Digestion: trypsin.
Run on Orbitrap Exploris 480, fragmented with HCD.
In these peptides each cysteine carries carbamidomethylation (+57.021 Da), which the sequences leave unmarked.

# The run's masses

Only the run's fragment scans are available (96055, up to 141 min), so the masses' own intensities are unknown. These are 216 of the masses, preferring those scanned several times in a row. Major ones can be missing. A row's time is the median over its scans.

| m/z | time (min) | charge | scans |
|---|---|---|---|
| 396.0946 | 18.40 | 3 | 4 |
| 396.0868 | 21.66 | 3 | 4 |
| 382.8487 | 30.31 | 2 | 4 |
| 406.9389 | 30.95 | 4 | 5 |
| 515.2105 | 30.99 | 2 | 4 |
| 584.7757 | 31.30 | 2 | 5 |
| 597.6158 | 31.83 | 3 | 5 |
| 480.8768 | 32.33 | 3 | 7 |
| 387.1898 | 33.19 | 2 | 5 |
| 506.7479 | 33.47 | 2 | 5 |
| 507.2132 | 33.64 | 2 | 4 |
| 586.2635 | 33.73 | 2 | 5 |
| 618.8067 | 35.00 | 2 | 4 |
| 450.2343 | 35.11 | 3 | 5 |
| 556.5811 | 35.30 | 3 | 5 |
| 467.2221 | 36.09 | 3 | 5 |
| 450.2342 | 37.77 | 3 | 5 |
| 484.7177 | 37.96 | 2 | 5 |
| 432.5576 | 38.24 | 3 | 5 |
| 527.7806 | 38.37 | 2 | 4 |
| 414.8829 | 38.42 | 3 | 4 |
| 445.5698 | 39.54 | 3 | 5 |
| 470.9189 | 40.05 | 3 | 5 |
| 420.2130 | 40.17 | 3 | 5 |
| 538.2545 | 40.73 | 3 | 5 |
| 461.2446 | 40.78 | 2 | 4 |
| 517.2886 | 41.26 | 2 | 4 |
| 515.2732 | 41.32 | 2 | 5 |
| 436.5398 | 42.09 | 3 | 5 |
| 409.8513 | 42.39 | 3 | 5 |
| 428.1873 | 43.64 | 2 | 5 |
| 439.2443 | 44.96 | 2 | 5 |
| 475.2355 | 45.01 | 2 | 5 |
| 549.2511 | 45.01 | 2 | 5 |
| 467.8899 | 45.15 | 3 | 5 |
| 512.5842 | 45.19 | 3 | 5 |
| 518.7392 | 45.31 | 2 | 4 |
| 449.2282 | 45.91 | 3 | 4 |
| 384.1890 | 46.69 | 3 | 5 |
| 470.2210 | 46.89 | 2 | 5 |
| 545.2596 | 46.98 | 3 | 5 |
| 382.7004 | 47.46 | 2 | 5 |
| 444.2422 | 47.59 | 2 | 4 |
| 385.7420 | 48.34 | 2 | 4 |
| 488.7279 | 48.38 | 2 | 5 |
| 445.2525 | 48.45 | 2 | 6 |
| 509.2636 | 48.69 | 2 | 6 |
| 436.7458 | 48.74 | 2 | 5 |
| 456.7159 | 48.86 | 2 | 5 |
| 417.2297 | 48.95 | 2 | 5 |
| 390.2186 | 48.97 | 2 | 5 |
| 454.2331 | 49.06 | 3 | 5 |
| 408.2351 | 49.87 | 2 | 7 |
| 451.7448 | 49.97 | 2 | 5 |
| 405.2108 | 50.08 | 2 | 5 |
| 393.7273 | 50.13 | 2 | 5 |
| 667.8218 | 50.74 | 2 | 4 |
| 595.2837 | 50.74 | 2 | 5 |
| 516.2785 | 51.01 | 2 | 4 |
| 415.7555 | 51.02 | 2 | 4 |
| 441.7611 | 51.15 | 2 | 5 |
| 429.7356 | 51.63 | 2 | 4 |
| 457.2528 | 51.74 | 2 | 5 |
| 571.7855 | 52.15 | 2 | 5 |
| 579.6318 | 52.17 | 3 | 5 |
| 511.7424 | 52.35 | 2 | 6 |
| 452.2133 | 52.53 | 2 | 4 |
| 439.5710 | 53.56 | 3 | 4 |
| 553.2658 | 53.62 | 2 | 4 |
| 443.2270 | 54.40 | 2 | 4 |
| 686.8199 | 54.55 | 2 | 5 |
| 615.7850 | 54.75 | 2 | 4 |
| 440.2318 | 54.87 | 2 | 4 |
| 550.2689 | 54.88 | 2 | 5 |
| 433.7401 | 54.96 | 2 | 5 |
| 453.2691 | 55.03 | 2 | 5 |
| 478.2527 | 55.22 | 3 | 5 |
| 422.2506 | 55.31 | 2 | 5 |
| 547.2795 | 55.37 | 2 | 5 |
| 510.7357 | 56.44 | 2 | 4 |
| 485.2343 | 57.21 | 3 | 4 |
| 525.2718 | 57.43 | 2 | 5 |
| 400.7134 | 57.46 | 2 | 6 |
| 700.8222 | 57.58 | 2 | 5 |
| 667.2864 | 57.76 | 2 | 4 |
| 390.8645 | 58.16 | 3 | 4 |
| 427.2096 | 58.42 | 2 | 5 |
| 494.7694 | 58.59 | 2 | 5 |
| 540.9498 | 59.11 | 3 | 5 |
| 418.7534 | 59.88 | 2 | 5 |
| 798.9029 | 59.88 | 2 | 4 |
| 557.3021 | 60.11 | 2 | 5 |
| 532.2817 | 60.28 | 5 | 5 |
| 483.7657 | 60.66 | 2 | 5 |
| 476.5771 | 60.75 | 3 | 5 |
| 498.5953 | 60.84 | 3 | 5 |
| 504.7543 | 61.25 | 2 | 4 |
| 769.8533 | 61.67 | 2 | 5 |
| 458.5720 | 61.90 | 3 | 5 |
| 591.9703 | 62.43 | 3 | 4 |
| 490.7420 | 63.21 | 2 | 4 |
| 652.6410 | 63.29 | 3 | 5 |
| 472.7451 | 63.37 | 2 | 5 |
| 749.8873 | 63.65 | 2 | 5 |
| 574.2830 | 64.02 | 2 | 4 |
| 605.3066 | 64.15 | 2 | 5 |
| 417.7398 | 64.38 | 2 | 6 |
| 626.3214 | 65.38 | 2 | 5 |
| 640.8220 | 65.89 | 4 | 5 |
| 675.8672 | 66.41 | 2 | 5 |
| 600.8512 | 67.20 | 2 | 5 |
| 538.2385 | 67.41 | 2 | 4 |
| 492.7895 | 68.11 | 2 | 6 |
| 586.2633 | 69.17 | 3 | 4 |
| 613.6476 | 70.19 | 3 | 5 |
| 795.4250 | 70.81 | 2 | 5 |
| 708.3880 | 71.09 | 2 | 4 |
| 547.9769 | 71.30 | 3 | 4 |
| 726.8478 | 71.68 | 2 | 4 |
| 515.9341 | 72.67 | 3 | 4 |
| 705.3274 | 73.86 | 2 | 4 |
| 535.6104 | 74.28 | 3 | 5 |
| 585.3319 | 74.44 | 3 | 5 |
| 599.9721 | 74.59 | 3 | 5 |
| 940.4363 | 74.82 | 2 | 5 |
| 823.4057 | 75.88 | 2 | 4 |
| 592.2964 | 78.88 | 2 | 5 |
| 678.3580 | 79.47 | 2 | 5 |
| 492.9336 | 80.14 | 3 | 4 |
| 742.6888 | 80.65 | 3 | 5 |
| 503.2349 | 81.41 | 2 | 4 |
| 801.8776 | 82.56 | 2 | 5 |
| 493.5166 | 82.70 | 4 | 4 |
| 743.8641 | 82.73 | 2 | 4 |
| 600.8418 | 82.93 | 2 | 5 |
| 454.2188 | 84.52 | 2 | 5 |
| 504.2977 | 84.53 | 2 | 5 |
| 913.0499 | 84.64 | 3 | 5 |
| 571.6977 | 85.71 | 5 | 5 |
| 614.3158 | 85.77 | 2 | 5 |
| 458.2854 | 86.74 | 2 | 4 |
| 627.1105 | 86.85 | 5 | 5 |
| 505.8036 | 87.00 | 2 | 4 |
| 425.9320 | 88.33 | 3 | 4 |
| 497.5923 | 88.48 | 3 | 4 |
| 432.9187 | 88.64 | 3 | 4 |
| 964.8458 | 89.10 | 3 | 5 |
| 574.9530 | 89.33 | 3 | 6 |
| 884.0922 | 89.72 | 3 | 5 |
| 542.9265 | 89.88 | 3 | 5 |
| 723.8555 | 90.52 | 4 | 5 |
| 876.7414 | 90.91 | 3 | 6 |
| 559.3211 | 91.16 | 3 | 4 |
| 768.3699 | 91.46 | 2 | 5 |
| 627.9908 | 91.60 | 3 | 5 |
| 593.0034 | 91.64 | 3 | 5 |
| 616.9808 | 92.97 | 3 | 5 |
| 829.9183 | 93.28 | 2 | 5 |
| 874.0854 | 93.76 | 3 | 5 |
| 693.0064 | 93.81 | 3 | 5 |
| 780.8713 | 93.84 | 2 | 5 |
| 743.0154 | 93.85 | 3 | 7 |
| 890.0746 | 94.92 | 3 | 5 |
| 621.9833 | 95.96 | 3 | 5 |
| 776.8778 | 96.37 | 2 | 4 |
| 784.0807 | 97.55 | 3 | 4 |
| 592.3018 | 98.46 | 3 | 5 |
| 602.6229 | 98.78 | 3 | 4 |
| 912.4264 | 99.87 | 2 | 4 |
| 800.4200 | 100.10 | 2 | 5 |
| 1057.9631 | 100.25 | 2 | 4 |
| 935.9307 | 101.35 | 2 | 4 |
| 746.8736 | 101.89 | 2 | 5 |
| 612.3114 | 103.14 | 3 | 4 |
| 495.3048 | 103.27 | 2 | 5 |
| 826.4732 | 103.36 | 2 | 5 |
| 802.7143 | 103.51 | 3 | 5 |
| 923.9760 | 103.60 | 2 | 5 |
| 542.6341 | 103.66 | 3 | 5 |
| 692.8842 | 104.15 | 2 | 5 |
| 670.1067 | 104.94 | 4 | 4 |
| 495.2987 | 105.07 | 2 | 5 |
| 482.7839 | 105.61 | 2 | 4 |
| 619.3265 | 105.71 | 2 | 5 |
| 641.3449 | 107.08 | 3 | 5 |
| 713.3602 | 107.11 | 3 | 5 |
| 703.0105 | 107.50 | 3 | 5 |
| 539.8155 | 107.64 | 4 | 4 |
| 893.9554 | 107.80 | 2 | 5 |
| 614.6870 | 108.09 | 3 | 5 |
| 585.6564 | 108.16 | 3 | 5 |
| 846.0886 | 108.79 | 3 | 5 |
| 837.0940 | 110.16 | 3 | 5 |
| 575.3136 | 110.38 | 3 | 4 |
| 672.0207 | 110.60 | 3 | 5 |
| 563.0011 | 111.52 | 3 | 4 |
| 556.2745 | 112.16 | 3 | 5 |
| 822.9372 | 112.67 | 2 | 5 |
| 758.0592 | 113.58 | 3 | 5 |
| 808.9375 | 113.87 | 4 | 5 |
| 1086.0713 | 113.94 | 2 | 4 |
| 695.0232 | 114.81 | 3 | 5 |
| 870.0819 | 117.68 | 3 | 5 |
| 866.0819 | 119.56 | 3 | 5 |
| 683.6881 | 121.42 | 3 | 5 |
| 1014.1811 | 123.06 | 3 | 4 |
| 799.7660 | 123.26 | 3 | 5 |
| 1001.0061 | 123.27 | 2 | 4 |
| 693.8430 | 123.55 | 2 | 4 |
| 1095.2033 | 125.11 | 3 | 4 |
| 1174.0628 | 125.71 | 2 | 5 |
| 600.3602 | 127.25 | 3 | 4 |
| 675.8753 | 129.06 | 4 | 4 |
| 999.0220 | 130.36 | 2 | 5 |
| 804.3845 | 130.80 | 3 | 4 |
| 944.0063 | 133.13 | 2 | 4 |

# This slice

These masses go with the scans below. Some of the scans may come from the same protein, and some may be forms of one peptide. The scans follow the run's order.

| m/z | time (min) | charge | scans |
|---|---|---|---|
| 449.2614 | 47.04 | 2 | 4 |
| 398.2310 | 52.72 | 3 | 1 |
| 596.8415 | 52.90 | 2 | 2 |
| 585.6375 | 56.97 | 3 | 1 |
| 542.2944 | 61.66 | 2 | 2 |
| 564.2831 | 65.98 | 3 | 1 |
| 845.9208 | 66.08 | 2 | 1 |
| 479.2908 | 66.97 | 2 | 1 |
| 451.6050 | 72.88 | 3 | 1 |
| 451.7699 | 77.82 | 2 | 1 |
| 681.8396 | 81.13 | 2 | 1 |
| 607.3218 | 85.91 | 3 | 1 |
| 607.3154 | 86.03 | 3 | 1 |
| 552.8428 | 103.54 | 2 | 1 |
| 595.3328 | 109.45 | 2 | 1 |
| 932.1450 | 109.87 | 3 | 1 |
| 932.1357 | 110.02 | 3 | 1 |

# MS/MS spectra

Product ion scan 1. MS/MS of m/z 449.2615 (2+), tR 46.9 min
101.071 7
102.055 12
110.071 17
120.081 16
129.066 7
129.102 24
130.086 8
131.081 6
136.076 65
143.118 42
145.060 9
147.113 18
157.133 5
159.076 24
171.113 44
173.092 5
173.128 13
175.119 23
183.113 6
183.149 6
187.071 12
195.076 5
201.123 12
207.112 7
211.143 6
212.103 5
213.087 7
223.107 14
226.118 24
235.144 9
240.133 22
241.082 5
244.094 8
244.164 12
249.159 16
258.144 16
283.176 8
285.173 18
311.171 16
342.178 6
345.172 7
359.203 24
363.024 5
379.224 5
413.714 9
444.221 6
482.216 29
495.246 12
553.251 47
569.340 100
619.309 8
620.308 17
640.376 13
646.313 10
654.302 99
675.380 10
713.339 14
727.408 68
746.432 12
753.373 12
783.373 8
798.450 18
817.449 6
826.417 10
Potential peptides: {"VASAPIPSR": "99%"}
Source protein: Transcriptional regulator (RL4219, Q1MBH5, Rhizobium johnstonii)
Ion assignments: y1 = 175.12, y3 = 359.20, y5 = 569.34, y5^2 = 285.17, y6 = 640.38, y7 = 727.41, y8 = 798.45, b2 = 171.11, b3 = 258.14, y3-NH3 = 342.18, b3-H2O = 240.13, b4-H2O = 311.17, a2 = 143.12

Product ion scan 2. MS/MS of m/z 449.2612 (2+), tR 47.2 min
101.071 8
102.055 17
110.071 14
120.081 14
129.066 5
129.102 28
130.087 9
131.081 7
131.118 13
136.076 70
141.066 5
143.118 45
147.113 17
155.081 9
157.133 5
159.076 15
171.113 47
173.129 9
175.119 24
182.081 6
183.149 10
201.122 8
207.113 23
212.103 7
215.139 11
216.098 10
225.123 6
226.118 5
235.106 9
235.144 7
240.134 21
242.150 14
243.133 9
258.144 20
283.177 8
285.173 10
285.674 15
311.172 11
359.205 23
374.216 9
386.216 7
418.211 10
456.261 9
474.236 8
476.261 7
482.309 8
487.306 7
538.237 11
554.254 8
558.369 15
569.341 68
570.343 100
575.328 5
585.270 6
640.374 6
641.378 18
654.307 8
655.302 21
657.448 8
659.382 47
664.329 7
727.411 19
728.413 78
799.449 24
The same precursor as scan 1 and at about the same time. Recurring here: that scan's b2, b3, y1, y3, y5, y5^2, y6 and y7.
Potential peptides: {"VASAPIPSR": "99%"}
Source protein: Transcriptional regulator (RL4219, Q1MBH5, Rhizobium johnstonii)
Ion assignments: y1 = 175.12, y3 = 359.21, y5 = 569.34, y5^2 = 285.17, y6 = 640.37, y7 = 727.41, b2 = 171.11, b3 = 258.14, b3-H2O = 240.13, b4-H2O = 311.17, a2 = 143.12

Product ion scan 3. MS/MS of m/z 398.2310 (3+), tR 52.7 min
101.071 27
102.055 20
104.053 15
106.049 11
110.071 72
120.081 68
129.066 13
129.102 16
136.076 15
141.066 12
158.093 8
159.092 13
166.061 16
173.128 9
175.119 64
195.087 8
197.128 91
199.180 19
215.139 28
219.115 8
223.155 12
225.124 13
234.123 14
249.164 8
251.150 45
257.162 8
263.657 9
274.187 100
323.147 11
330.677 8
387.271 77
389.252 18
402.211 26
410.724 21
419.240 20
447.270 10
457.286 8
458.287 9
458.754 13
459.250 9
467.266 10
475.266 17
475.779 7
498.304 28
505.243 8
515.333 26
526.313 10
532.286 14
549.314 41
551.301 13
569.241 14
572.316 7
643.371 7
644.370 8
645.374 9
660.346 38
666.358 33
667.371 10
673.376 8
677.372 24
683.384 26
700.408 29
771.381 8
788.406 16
Potential peptides: {"ELLHGQQLVR": "99%"}
Source protein: Transcriptional regulator (RL4219, Q1MBH5, Rhizobium johnstonii)
Ion assignments: y1 = 175.12, y2 = 274.19, y3 = 387.27, y4 = 515.33, y6 = 700.41, y7^2 = 419.24, y8^2 = 475.78, y1-NH3 = 158.09, y2-NH3 = 257.16, y4-NH3 = 498.30, y6-NH3 = 683.38, y7-NH3^2 = 410.72, y8-NH3^2 = 467.27, b2-H2O = 225.12, b4-H2O = 475.27, b5-H2O = 532.29, b6-H2O = 660.35, b6-H2O^2 = 330.68, b7-H2O = 788.41, a1 = 102.06, a2 = 215.14, int HG = 195.09, int LH-CO = 223.16, int LH = 251.15, int HGQ = 323.15, Q immonium = 101.07, H immonium = 110.07

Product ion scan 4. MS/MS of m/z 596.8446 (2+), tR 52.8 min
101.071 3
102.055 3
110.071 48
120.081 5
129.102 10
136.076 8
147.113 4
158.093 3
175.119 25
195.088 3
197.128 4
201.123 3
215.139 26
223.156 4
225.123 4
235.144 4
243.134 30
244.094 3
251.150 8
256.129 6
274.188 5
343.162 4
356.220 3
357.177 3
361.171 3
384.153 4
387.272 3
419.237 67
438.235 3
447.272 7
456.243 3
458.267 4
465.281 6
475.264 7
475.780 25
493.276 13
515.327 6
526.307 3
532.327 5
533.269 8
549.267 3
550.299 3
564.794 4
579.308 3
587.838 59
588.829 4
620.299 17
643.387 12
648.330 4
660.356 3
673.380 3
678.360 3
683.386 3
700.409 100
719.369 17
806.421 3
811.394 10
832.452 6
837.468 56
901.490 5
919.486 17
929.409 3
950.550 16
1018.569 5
The same neutral mass as scan 3, at another charge and at about the same time. Recurring here: that scan's y1, y2, y3, y4, y6, y7^2 and y8^2.
Potential peptides: {"ELLHGQQLVR": "99%"}
Source protein: Transcriptional regulator (RL4219, Q1MBH5, Rhizobium johnstonii)
Ion assignments: y1 = 175.12, y2 = 274.19, y3 = 387.27, y4 = 515.33, y5 = 643.39, y6 = 700.41, y7 = 837.47, y7^2 = 419.24, y8 = 950.55, y8^2 = 475.78, y9^2 = 532.33, b2 = 243.13, b3 = 356.22, b4 = 493.28, b5 = 550.30, b6 = 678.36, b7 = 806.42, b8 = 919.49, b9 = 1018.57, y1-NH3 = 158.09, y6-NH3 = 683.39, b2-H2O = 225.12, b4-H2O = 475.26, b8-H2O = 901.49, a1 = 102.06, a2 = 215.14, a4 = 465.28, precursor-H2O^2 = 587.84, int HG = 195.09, int LH-CO = 223.16, int LH = 251.15, Q immonium = 101.07, H immonium = 110.07
Apparently also in the isolation window: SSVSLVSGETAR (2+, m/z 596.81): b4 = 361.17, y5 = 533.27, y6 = 620.30, b7 = 660.36, y7 = 719.37, y8 = 832.45

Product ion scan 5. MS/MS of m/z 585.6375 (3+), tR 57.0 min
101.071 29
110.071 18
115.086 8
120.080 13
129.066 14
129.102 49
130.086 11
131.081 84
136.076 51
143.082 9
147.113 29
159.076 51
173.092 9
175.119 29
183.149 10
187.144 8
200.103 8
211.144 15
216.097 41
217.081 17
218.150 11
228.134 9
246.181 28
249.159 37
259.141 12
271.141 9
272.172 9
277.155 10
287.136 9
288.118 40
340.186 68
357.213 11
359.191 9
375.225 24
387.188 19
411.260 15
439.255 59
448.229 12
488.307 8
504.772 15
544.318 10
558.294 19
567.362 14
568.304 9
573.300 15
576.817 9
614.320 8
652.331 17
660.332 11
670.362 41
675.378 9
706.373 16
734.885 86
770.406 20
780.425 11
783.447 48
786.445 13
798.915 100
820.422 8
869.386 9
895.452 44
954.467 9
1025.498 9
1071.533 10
Potential peptides: {"SAGAGAIRPWQSPETAR": "99%"}
Source protein: Aminoglycoside gentamicin resistance protein (RL1455, Q1MJB0, Rhizobium johnstonii)
Ion assignments: y1 = 175.12, y5 = 573.30, y6 = 660.33, y9 = 1071.53, y10^2 = 614.32, y12^2 = 706.37, y13^2 = 734.89, y14^2 = 770.41, y15^2 = 798.92, b2 = 159.08, b3 = 216.10, b4 = 287.14, a2 = 131.08, a4 = 259.14, int AGA = 200.10, Q immonium = 101.07

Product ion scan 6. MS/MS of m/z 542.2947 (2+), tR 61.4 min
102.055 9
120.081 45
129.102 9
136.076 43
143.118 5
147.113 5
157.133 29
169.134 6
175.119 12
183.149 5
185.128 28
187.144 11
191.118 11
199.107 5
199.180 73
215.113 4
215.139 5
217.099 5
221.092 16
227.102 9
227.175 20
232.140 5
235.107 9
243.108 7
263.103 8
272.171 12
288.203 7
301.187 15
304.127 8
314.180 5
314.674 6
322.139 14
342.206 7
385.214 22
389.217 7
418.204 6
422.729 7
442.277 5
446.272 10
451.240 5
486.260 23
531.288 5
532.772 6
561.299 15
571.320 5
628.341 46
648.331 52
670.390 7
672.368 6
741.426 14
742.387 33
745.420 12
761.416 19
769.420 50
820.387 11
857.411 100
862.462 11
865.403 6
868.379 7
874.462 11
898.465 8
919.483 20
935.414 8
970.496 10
Potential peptides: {"LIDNPINER": "50%", "LLDNPINER": "50%"}
These differ only by I and L, which have the same mass.
Source protein: Transcriptional regulator (RL4219, Q1MBH5, Rhizobium johnstonii)
Ion assignments under the best match: y1 = 175.12, y3 = 418.20, y4 = 531.29, y5 = 628.34, y5^2 = 314.67, y6 = 742.39, y7 = 857.41, y8 = 970.50, b2 = 227.18, b3 = 342.21, a2 = 199.18, E immonium = 102.06
Apparently also in the isolation window: YGTLSDTIGR (2+, m/z 541.78): b2 = 221.09, y2 = 232.14, b3 = 322.14, y4 = 446.27, y5 = 561.30, y6 = 648.33, y7 = 761.42, y8 = 862.46, y9 = 919.48

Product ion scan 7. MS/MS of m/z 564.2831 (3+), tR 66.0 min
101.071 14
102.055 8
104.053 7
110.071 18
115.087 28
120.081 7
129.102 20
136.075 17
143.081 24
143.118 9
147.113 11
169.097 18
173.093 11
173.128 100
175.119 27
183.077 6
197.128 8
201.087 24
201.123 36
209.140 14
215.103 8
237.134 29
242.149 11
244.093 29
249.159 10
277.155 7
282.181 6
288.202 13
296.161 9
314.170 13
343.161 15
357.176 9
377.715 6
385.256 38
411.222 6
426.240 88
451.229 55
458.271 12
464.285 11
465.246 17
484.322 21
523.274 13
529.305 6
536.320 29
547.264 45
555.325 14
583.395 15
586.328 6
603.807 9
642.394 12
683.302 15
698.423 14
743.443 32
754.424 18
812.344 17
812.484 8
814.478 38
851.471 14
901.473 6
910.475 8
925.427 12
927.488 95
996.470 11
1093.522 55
Potential peptides: {"AAVDQLPAIECPNHR": "99%"}
Source protein: Transcriptional regulator (RL4219, Q1MBH5, Rhizobium johnstonii)
Ion assignments: y1 = 175.12, y4 = 523.27, y5 = 683.30, y6 = 812.34, y7 = 925.43, y8 = 996.47, y9 = 1093.52, y9^2 = 547.26, y10^2 = 603.81, b2 = 143.08, b3 = 242.15, b4 = 357.18, a2 = 115.09, int LPA = 282.18, int AIE-H2O = 296.16, int AIE = 314.17, int VDQ = 343.16, int PAIE = 411.22, Q immonium = 101.07, E immonium = 102.06, H immonium = 110.07
Apparently also in the isolation window: TVDNDVVPIR (2+, m/z 564.31): b2 = 201.12, y2 = 288.20, y3 = 385.26, y4 = 484.32, y5 = 583.40, y6 = 698.42, y8 = 927.49

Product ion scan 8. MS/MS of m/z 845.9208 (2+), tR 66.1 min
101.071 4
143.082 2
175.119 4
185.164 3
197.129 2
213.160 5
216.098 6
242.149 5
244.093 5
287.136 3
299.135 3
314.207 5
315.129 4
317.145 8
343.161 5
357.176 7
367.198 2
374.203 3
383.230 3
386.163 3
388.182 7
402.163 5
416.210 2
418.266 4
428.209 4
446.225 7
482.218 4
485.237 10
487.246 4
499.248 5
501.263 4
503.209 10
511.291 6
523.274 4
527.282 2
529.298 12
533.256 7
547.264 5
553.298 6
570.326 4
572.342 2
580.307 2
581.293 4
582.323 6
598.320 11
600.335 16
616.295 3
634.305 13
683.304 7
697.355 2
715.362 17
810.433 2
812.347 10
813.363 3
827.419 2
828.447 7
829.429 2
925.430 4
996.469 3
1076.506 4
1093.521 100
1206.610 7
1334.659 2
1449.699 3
The same neutral mass as scan 7, at another charge and at about the same time. Recurring here: that scan's y1, y4, y5, y6, y7, y8, y9 and y9^2.
Potential peptides: {"AAVDQLPAIECPNHR": "99%"}
Source protein: Transcriptional regulator (RL4219, Q1MBH5, Rhizobium johnstonii)
Ion assignments: y1 = 175.12, y4 = 523.27, y5 = 683.30, y6 = 812.35, y7 = 925.43, y8 = 996.47, y9 = 1093.52, y9^2 = 547.26, y10 = 1206.61, y11 = 1334.66, y12 = 1449.70, b2 = 143.08, b3 = 242.15, b4 = 357.18, b5 = 485.24, b6 = 598.32, b6-H2O = 580.31, b6-NH3 = 581.29, a6 = 570.33, int DQ-CO = 216.10, int DQ = 244.09, int VDQ = 343.16, Q immonium = 101.07

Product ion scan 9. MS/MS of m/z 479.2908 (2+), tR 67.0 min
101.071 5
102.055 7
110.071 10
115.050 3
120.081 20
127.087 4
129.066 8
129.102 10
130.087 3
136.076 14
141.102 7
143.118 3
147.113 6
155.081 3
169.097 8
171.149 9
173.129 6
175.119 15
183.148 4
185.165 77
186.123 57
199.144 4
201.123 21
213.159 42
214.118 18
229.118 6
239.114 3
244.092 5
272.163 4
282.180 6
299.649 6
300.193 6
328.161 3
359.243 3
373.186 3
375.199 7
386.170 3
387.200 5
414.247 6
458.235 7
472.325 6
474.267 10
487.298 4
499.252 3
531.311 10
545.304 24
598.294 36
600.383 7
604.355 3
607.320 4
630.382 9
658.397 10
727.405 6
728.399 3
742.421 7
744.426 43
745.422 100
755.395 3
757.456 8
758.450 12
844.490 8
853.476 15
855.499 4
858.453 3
Potential peptides: {"LVSLAVAER": "99%"}
Source protein: Transcriptional regulator (RL4219, Q1MBH5, Rhizobium johnstonii)
Ion assignments: y1 = 175.12, y3 = 375.20, y4 = 474.27, y5 = 545.30, y7 = 745.42, y8 = 844.49, b2 = 213.16, b3 = 300.19, y7-H2O = 727.41, y7-NH3 = 728.40, b3-H2O = 282.18, a2 = 185.17, int SL-CO = 173.13, int SL = 201.12, int SLA = 272.16, E immonium = 102.06

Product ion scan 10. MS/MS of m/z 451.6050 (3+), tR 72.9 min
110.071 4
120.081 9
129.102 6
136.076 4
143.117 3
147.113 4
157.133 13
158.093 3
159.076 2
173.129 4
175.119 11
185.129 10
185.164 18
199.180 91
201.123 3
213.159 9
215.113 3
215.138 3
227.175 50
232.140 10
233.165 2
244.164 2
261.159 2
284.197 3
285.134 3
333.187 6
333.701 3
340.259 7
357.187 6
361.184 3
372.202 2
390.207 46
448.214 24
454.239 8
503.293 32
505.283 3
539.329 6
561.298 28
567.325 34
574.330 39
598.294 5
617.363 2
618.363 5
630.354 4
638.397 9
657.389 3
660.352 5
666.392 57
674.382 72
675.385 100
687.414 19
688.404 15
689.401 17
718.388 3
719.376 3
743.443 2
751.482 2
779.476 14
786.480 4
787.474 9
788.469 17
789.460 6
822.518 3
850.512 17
Potential peptides: {"RAEPIVLAIGTGR": "99%"}
Source protein: Transcriptional regulator (RL4219, Q1MBH5, Rhizobium johnstonii)
Ion assignments: y1 = 175.12, y2 = 232.14, y3 = 333.19, y4 = 390.21, y5 = 503.29, y6 = 574.33, y7 = 687.41, y8 = 786.48, b3 = 357.19, b4 = 454.24, b5 = 567.33, b6 = 666.39, b6^2 = 333.70, b7 = 779.48, b8 = 850.51, y1-NH3 = 158.09, y2-NH3 = 215.11, y4-H2O = 372.20, a5 = 539.33, a6 = 638.40, a7 = 751.48, a8 = 822.52, int VLA = 284.20

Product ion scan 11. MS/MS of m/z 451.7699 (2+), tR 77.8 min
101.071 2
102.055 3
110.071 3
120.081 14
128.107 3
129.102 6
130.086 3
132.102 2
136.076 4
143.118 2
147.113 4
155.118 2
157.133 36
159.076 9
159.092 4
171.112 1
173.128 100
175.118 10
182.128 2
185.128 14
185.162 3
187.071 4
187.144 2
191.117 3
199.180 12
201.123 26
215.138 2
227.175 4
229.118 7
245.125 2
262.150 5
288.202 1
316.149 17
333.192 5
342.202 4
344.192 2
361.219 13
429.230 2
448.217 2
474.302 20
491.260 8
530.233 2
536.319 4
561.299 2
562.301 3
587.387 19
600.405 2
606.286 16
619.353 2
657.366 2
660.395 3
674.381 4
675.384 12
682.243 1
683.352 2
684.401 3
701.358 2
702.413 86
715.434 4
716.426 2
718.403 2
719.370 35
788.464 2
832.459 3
Potential peptides: {"SIDLLVSR": "85%"}
Ion assignments: y1 = 175.12, y2 = 262.15, y3 = 361.22, y4 = 474.30, y5 = 587.39, y6 = 702.41, b2 = 201.12, b3 = 316.15, b4 = 429.23, y2-NH3 = 245.13, y3-NH3 = 344.19, y6-H2O = 684.40, a2 = 173.13, int LL-CO = 199.18, int LL = 227.18, int ID = 229.12, int IDL = 342.20
Apparently also in the isolation window: ALLDGTWK (2+, m/z 452.25): y1 = 147.11, b2 = 185.13, y2 = 333.19, y4 = 491.26, y5 = 606.29, y6 = 719.37, y7 = 832.46

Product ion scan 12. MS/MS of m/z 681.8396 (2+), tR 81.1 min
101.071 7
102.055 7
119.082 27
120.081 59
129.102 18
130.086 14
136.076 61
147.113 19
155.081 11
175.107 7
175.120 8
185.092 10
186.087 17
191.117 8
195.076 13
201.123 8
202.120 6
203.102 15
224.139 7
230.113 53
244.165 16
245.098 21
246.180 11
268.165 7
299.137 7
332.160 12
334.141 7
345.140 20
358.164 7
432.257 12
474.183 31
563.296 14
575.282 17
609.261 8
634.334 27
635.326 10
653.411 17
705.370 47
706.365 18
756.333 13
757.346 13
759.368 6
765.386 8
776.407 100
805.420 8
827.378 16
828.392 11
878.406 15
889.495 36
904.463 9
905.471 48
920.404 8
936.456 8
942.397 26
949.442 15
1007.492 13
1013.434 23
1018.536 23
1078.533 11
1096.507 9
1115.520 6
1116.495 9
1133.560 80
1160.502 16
Potential peptides: {"TQDEIAAAMGISR": "99%"}
Source protein: Transcriptional regulator (RL4219, Q1MBH5, Rhizobium johnstonii)
Ion assignments: y1 = 175.12, y4 = 432.26, y5 = 563.30, y6 = 634.33, y7 = 705.37, y8 = 776.41, y9 = 889.50, y10 = 1018.54, y11 = 1133.56, b2 = 230.11, b3 = 345.14, b4 = 474.18, a2 = 202.12, Q immonium = 101.07, E immonium = 102.06
Apparently also in the isolation window: GQVAAMVAAYEPR (2+, m/z 681.85): b2 = 186.09, y7 = 805.42, y8 = 936.46, y9 = 1007.49, y10 = 1078.53

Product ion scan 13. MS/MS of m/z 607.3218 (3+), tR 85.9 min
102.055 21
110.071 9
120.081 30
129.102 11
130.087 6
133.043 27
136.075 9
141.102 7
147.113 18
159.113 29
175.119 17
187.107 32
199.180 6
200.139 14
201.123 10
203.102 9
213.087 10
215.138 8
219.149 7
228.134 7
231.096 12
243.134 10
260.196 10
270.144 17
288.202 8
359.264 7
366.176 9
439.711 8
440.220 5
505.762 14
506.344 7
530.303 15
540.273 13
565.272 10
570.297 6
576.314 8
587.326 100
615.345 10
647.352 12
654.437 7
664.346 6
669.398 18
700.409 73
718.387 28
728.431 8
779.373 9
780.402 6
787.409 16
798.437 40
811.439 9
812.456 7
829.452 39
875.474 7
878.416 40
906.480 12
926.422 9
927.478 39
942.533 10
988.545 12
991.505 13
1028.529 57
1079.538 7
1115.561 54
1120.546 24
Potential peptides: {"LDHPIAACLELGNQLR": "99%"}
Source protein: Transcriptional regulator (RL4219, Q1MBH5, Rhizobium johnstonii)
Ion assignments: y1 = 175.12, y2 = 288.20, y4 = 530.30, y5 = 587.33, y6 = 700.41, y7 = 829.45, y8 = 942.53, b3 = 366.18, b5 = 576.31, b6 = 647.35, b7 = 718.39, b8 = 878.42, b8^2 = 439.71, b9 = 991.51, b10 = 1120.55, y5-NH3 = 570.30, y7-H2O = 811.44, y14-H2O^2 = 787.41, a2 = 201.12, int LE-CO = 215.14, int LE = 243.13, E immonium = 102.06, H immonium = 110.07, C(cam) immonium = 133.04
Apparently also in the isolation window: VSTEEYFVLK (2+, m/z 607.82): y1 = 147.11, b2 = 187.11, y2 = 260.20, y3 = 359.26, y5 = 669.40, y6 = 798.44, y7 = 927.48, y8 = 1028.53, y9 = 1115.56

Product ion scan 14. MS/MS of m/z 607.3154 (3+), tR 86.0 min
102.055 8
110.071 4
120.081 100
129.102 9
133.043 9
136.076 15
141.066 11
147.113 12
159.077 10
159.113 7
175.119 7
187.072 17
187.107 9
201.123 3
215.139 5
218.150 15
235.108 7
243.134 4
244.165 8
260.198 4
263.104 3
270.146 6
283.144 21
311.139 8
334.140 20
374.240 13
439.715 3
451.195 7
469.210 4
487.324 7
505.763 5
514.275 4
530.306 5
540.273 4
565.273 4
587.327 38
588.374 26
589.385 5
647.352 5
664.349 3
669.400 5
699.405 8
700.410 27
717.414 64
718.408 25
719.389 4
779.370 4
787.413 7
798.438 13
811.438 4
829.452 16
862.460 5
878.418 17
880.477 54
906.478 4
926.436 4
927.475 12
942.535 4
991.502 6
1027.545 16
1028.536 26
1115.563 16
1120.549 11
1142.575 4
Same precursor as scan 13 and at about the same time. Shared peaks include scan 13's b9, b10, y1, y4, y5, y6, y7 and y8.
Potential peptides: {"LDHPIAACLELGNQLR": "90%"}
Source protein: Transcriptional regulator (RL4219, Q1MBH5, Rhizobium johnstonii)
Ion assignments: y1 = 175.12, y4 = 530.31, y5 = 587.33, y6 = 700.41, y7 = 829.45, y8 = 942.54, b6 = 647.35, b8 = 878.42, b8^2 = 439.72, b9 = 991.50, b10 = 1120.55, y7-H2O = 811.44, y13-NH3^2 = 719.39, y14-H2O^2 = 787.41, a2 = 201.12, E immonium = 102.06, H immonium = 110.07, C(cam) immonium = 133.04
Apparently also in the isolation window: ADFYETLGVAK (2+, m/z 607.31): y1 = 147.11, b2 = 187.07, y2 = 218.15, b3 = 334.14, y4 = 374.24, y5 = 487.32, y6 = 588.37, y7 = 717.41, y8 = 880.48, y9 = 1027.55, y10 = 1142.58

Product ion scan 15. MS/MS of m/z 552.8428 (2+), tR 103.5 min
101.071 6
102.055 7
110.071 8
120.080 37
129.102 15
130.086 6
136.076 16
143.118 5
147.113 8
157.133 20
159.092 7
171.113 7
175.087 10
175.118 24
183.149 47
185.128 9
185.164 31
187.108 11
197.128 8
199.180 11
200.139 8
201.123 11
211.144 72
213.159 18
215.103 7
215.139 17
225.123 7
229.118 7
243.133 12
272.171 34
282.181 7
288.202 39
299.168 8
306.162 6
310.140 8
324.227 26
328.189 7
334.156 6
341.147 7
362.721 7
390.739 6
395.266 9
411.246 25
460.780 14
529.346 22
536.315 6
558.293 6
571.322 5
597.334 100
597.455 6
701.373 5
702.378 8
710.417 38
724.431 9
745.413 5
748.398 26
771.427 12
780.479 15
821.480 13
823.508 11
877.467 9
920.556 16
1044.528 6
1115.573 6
Potential peptides: {"ALPLLPPDIR": "99%"}
Source protein: Aminoglycoside gentamicin resistance protein (RL1455, Q1MJB0, Rhizobium johnstonii)
Ion assignments: y1 = 175.12, y2 = 288.20, y5 = 597.33, y5^2 = 299.17, y6 = 710.42, y7 = 823.51, y8 = 920.56, y8^2 = 460.78, b2 = 185.13, b3 = 282.18, b4 = 395.27, a2 = 157.13, int PPD = 310.14, int LPL = 324.23

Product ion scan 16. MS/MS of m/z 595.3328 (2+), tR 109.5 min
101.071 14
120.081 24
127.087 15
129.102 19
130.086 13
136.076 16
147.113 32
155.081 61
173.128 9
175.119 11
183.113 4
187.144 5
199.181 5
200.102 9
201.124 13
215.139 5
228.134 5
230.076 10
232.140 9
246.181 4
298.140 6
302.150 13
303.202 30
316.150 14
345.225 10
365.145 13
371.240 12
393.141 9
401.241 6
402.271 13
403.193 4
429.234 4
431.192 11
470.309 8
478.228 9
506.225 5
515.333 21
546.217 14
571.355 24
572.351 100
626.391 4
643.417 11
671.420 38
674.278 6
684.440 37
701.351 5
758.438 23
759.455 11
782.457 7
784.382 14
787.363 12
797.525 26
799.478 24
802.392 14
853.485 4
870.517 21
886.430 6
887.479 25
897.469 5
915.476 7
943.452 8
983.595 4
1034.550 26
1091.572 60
Potential peptides: {"N(deam)GGYLLTVPVR": "98%"}
Source protein: Regulatory protein VirG (RL3599, Q1MD89, Rhizobium johnstonii)
Ion assignments: y1 = 175.12, y3 = 371.24, y4 = 470.31, y5 = 571.36, y6 = 684.44, y7 = 797.53, b3 = 230.08, b4 = 393.14, b5 = 506.23, b8-NH3 = 802.39, a4 = 365.15, a5 = 478.23, Y immonium = 136.08

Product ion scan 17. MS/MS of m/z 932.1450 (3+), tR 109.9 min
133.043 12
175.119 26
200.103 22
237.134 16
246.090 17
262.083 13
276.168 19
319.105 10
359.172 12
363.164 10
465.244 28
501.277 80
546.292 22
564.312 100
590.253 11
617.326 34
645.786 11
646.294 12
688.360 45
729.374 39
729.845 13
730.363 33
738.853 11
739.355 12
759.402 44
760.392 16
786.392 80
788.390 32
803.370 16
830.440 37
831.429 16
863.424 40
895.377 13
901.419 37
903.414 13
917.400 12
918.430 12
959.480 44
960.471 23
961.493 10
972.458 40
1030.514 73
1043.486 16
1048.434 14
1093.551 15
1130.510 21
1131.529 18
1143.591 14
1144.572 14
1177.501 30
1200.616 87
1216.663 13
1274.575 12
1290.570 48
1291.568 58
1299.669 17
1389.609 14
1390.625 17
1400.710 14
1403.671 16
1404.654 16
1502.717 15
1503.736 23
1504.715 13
Potential peptides: {"HVEVVPSDPASSSTTVGIAEAAAAEIER isolated at M+1": "90%"}
Source protein: Transcriptional regulator (RL4219, Q1MBH5, Rhizobium johnstonii)
Ion assignments: y1 = 175.12, y4 = 546.29, y5 = 617.33, y6 = 688.36, y7 = 759.40, y8 = 830.44, y9 = 959.48, y10 = 1030.51, y11 = 1143.59, y12 = 1200.62, y13 = 1299.67, y14 = 1400.71, b2 = 237.13, b4 = 465.24, b5 = 564.31, b8 = 863.42, b9 = 960.47, y16-NH3^2 = 786.39, b15-H2O^2 = 738.85, b16-H2O^2 = 788.39, b15-H2O^2 M+1 = 739.36

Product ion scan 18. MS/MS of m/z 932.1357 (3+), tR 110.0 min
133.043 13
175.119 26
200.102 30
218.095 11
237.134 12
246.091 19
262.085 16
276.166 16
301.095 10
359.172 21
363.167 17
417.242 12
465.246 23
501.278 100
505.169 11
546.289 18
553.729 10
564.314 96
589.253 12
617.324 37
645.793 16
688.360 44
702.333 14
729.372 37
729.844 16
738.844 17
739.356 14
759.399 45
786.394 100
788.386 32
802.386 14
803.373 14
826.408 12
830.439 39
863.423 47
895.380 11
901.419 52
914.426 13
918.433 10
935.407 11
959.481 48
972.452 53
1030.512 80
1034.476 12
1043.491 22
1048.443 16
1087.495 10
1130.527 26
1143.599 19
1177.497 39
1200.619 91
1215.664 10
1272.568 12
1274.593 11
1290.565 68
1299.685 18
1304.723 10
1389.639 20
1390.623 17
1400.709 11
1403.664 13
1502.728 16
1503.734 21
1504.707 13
Potential peptides: {"HVEVVPSDPASSSTTVGIAEAAAAEIER isolated at M+1": "99%"}
Source protein: Transcriptional regulator (RL4219, Q1MBH5, Rhizobium johnstonii)
Ion assignments: y1 = 175.12, y3 = 417.24, y4 = 546.29, y5 = 617.32, y6 = 688.36, y7 = 759.40, y8 = 830.44, y9 = 959.48, y10 = 1030.51, y11 = 1143.60, y12 = 1200.62, y13 = 1299.69, b2 = 237.13, b4 = 465.25, b5 = 564.31, b8 = 863.42, y16-NH3^2 = 786.39, b13-H2O = 1274.59, b15-H2O^2 = 738.84, b16-H2O^2 = 788.39

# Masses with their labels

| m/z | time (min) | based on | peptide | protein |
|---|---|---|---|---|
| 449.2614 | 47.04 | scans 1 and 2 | VASAPIPSR | Transcriptional regulator (Q1MBH5) |
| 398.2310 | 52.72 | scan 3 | ELLHGQQLVR | Transcriptional regulator (Q1MBH5) |
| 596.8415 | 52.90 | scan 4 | ELLHGQQLVR | Transcriptional regulator (Q1MBH5) |
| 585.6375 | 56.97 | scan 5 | SAGAGAIRPWQSPETAR | Aminoglycoside gentamicin resistance protein (Q1MJB0) |
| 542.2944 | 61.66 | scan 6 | LIDNPINER (I or L uncertain) | Transcriptional regulator (Q1MBH5) |
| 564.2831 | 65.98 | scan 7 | AAVDQLPAIECPNHR | Transcriptional regulator (Q1MBH5) |
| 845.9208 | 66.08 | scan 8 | AAVDQLPAIECPNHR | Transcriptional regulator (Q1MBH5) |
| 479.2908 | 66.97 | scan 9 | LVSLAVAER | Transcriptional regulator (Q1MBH5) |
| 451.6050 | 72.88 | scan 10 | RAEPIVLAIGTGR | Transcriptional regulator (Q1MBH5) |
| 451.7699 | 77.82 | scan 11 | SIDLLVSR | - |
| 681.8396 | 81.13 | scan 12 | TQDEIAAAMGISR | Transcriptional regulator (Q1MBH5) |
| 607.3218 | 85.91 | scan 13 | LDHPIAACLELGNQLR | Transcriptional regulator (Q1MBH5) |
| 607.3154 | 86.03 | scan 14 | LDHPIAACLELGNQLR | Transcriptional regulator (Q1MBH5) |
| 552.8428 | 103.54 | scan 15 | ALPLLPPDIR | Aminoglycoside gentamicin resistance protein (Q1MJB0) |
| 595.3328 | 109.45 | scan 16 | N(deam)GGYLLTVPVR | Regulatory protein VirG (Q1MD89) |
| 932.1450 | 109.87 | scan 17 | HVEVVPSDPASSSTTVGIAEAAAAEIER isolated at M+1 | Transcriptional regulator (Q1MBH5) |
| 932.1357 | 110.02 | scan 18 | HVEVVPSDPASSSTTVGIAEAAAAEIER isolated at M+1 | Transcriptional regulator (Q1MBH5) |

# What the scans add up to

- Scans 1, 2, 3, 4, 6, 7, 8, 9, 10, 12, 13, 14, 17 and 18: 9 peptides of Transcriptional regulator (RL4219, Q1MBH5, Rhizobium johnstonii). These scans cover residues 27-39, 45-53, 59-74, 81-108, 112-124, 128-142, 189-198 and 257-274 of its 317 residues.
- Scans 5 and 15: 2 peptides of Aminoglycoside gentamicin resistance protein (RL1455, Q1MJB0, Rhizobium johnstonii). These scans cover residues 135-151 and 154-163 of its 292 residues.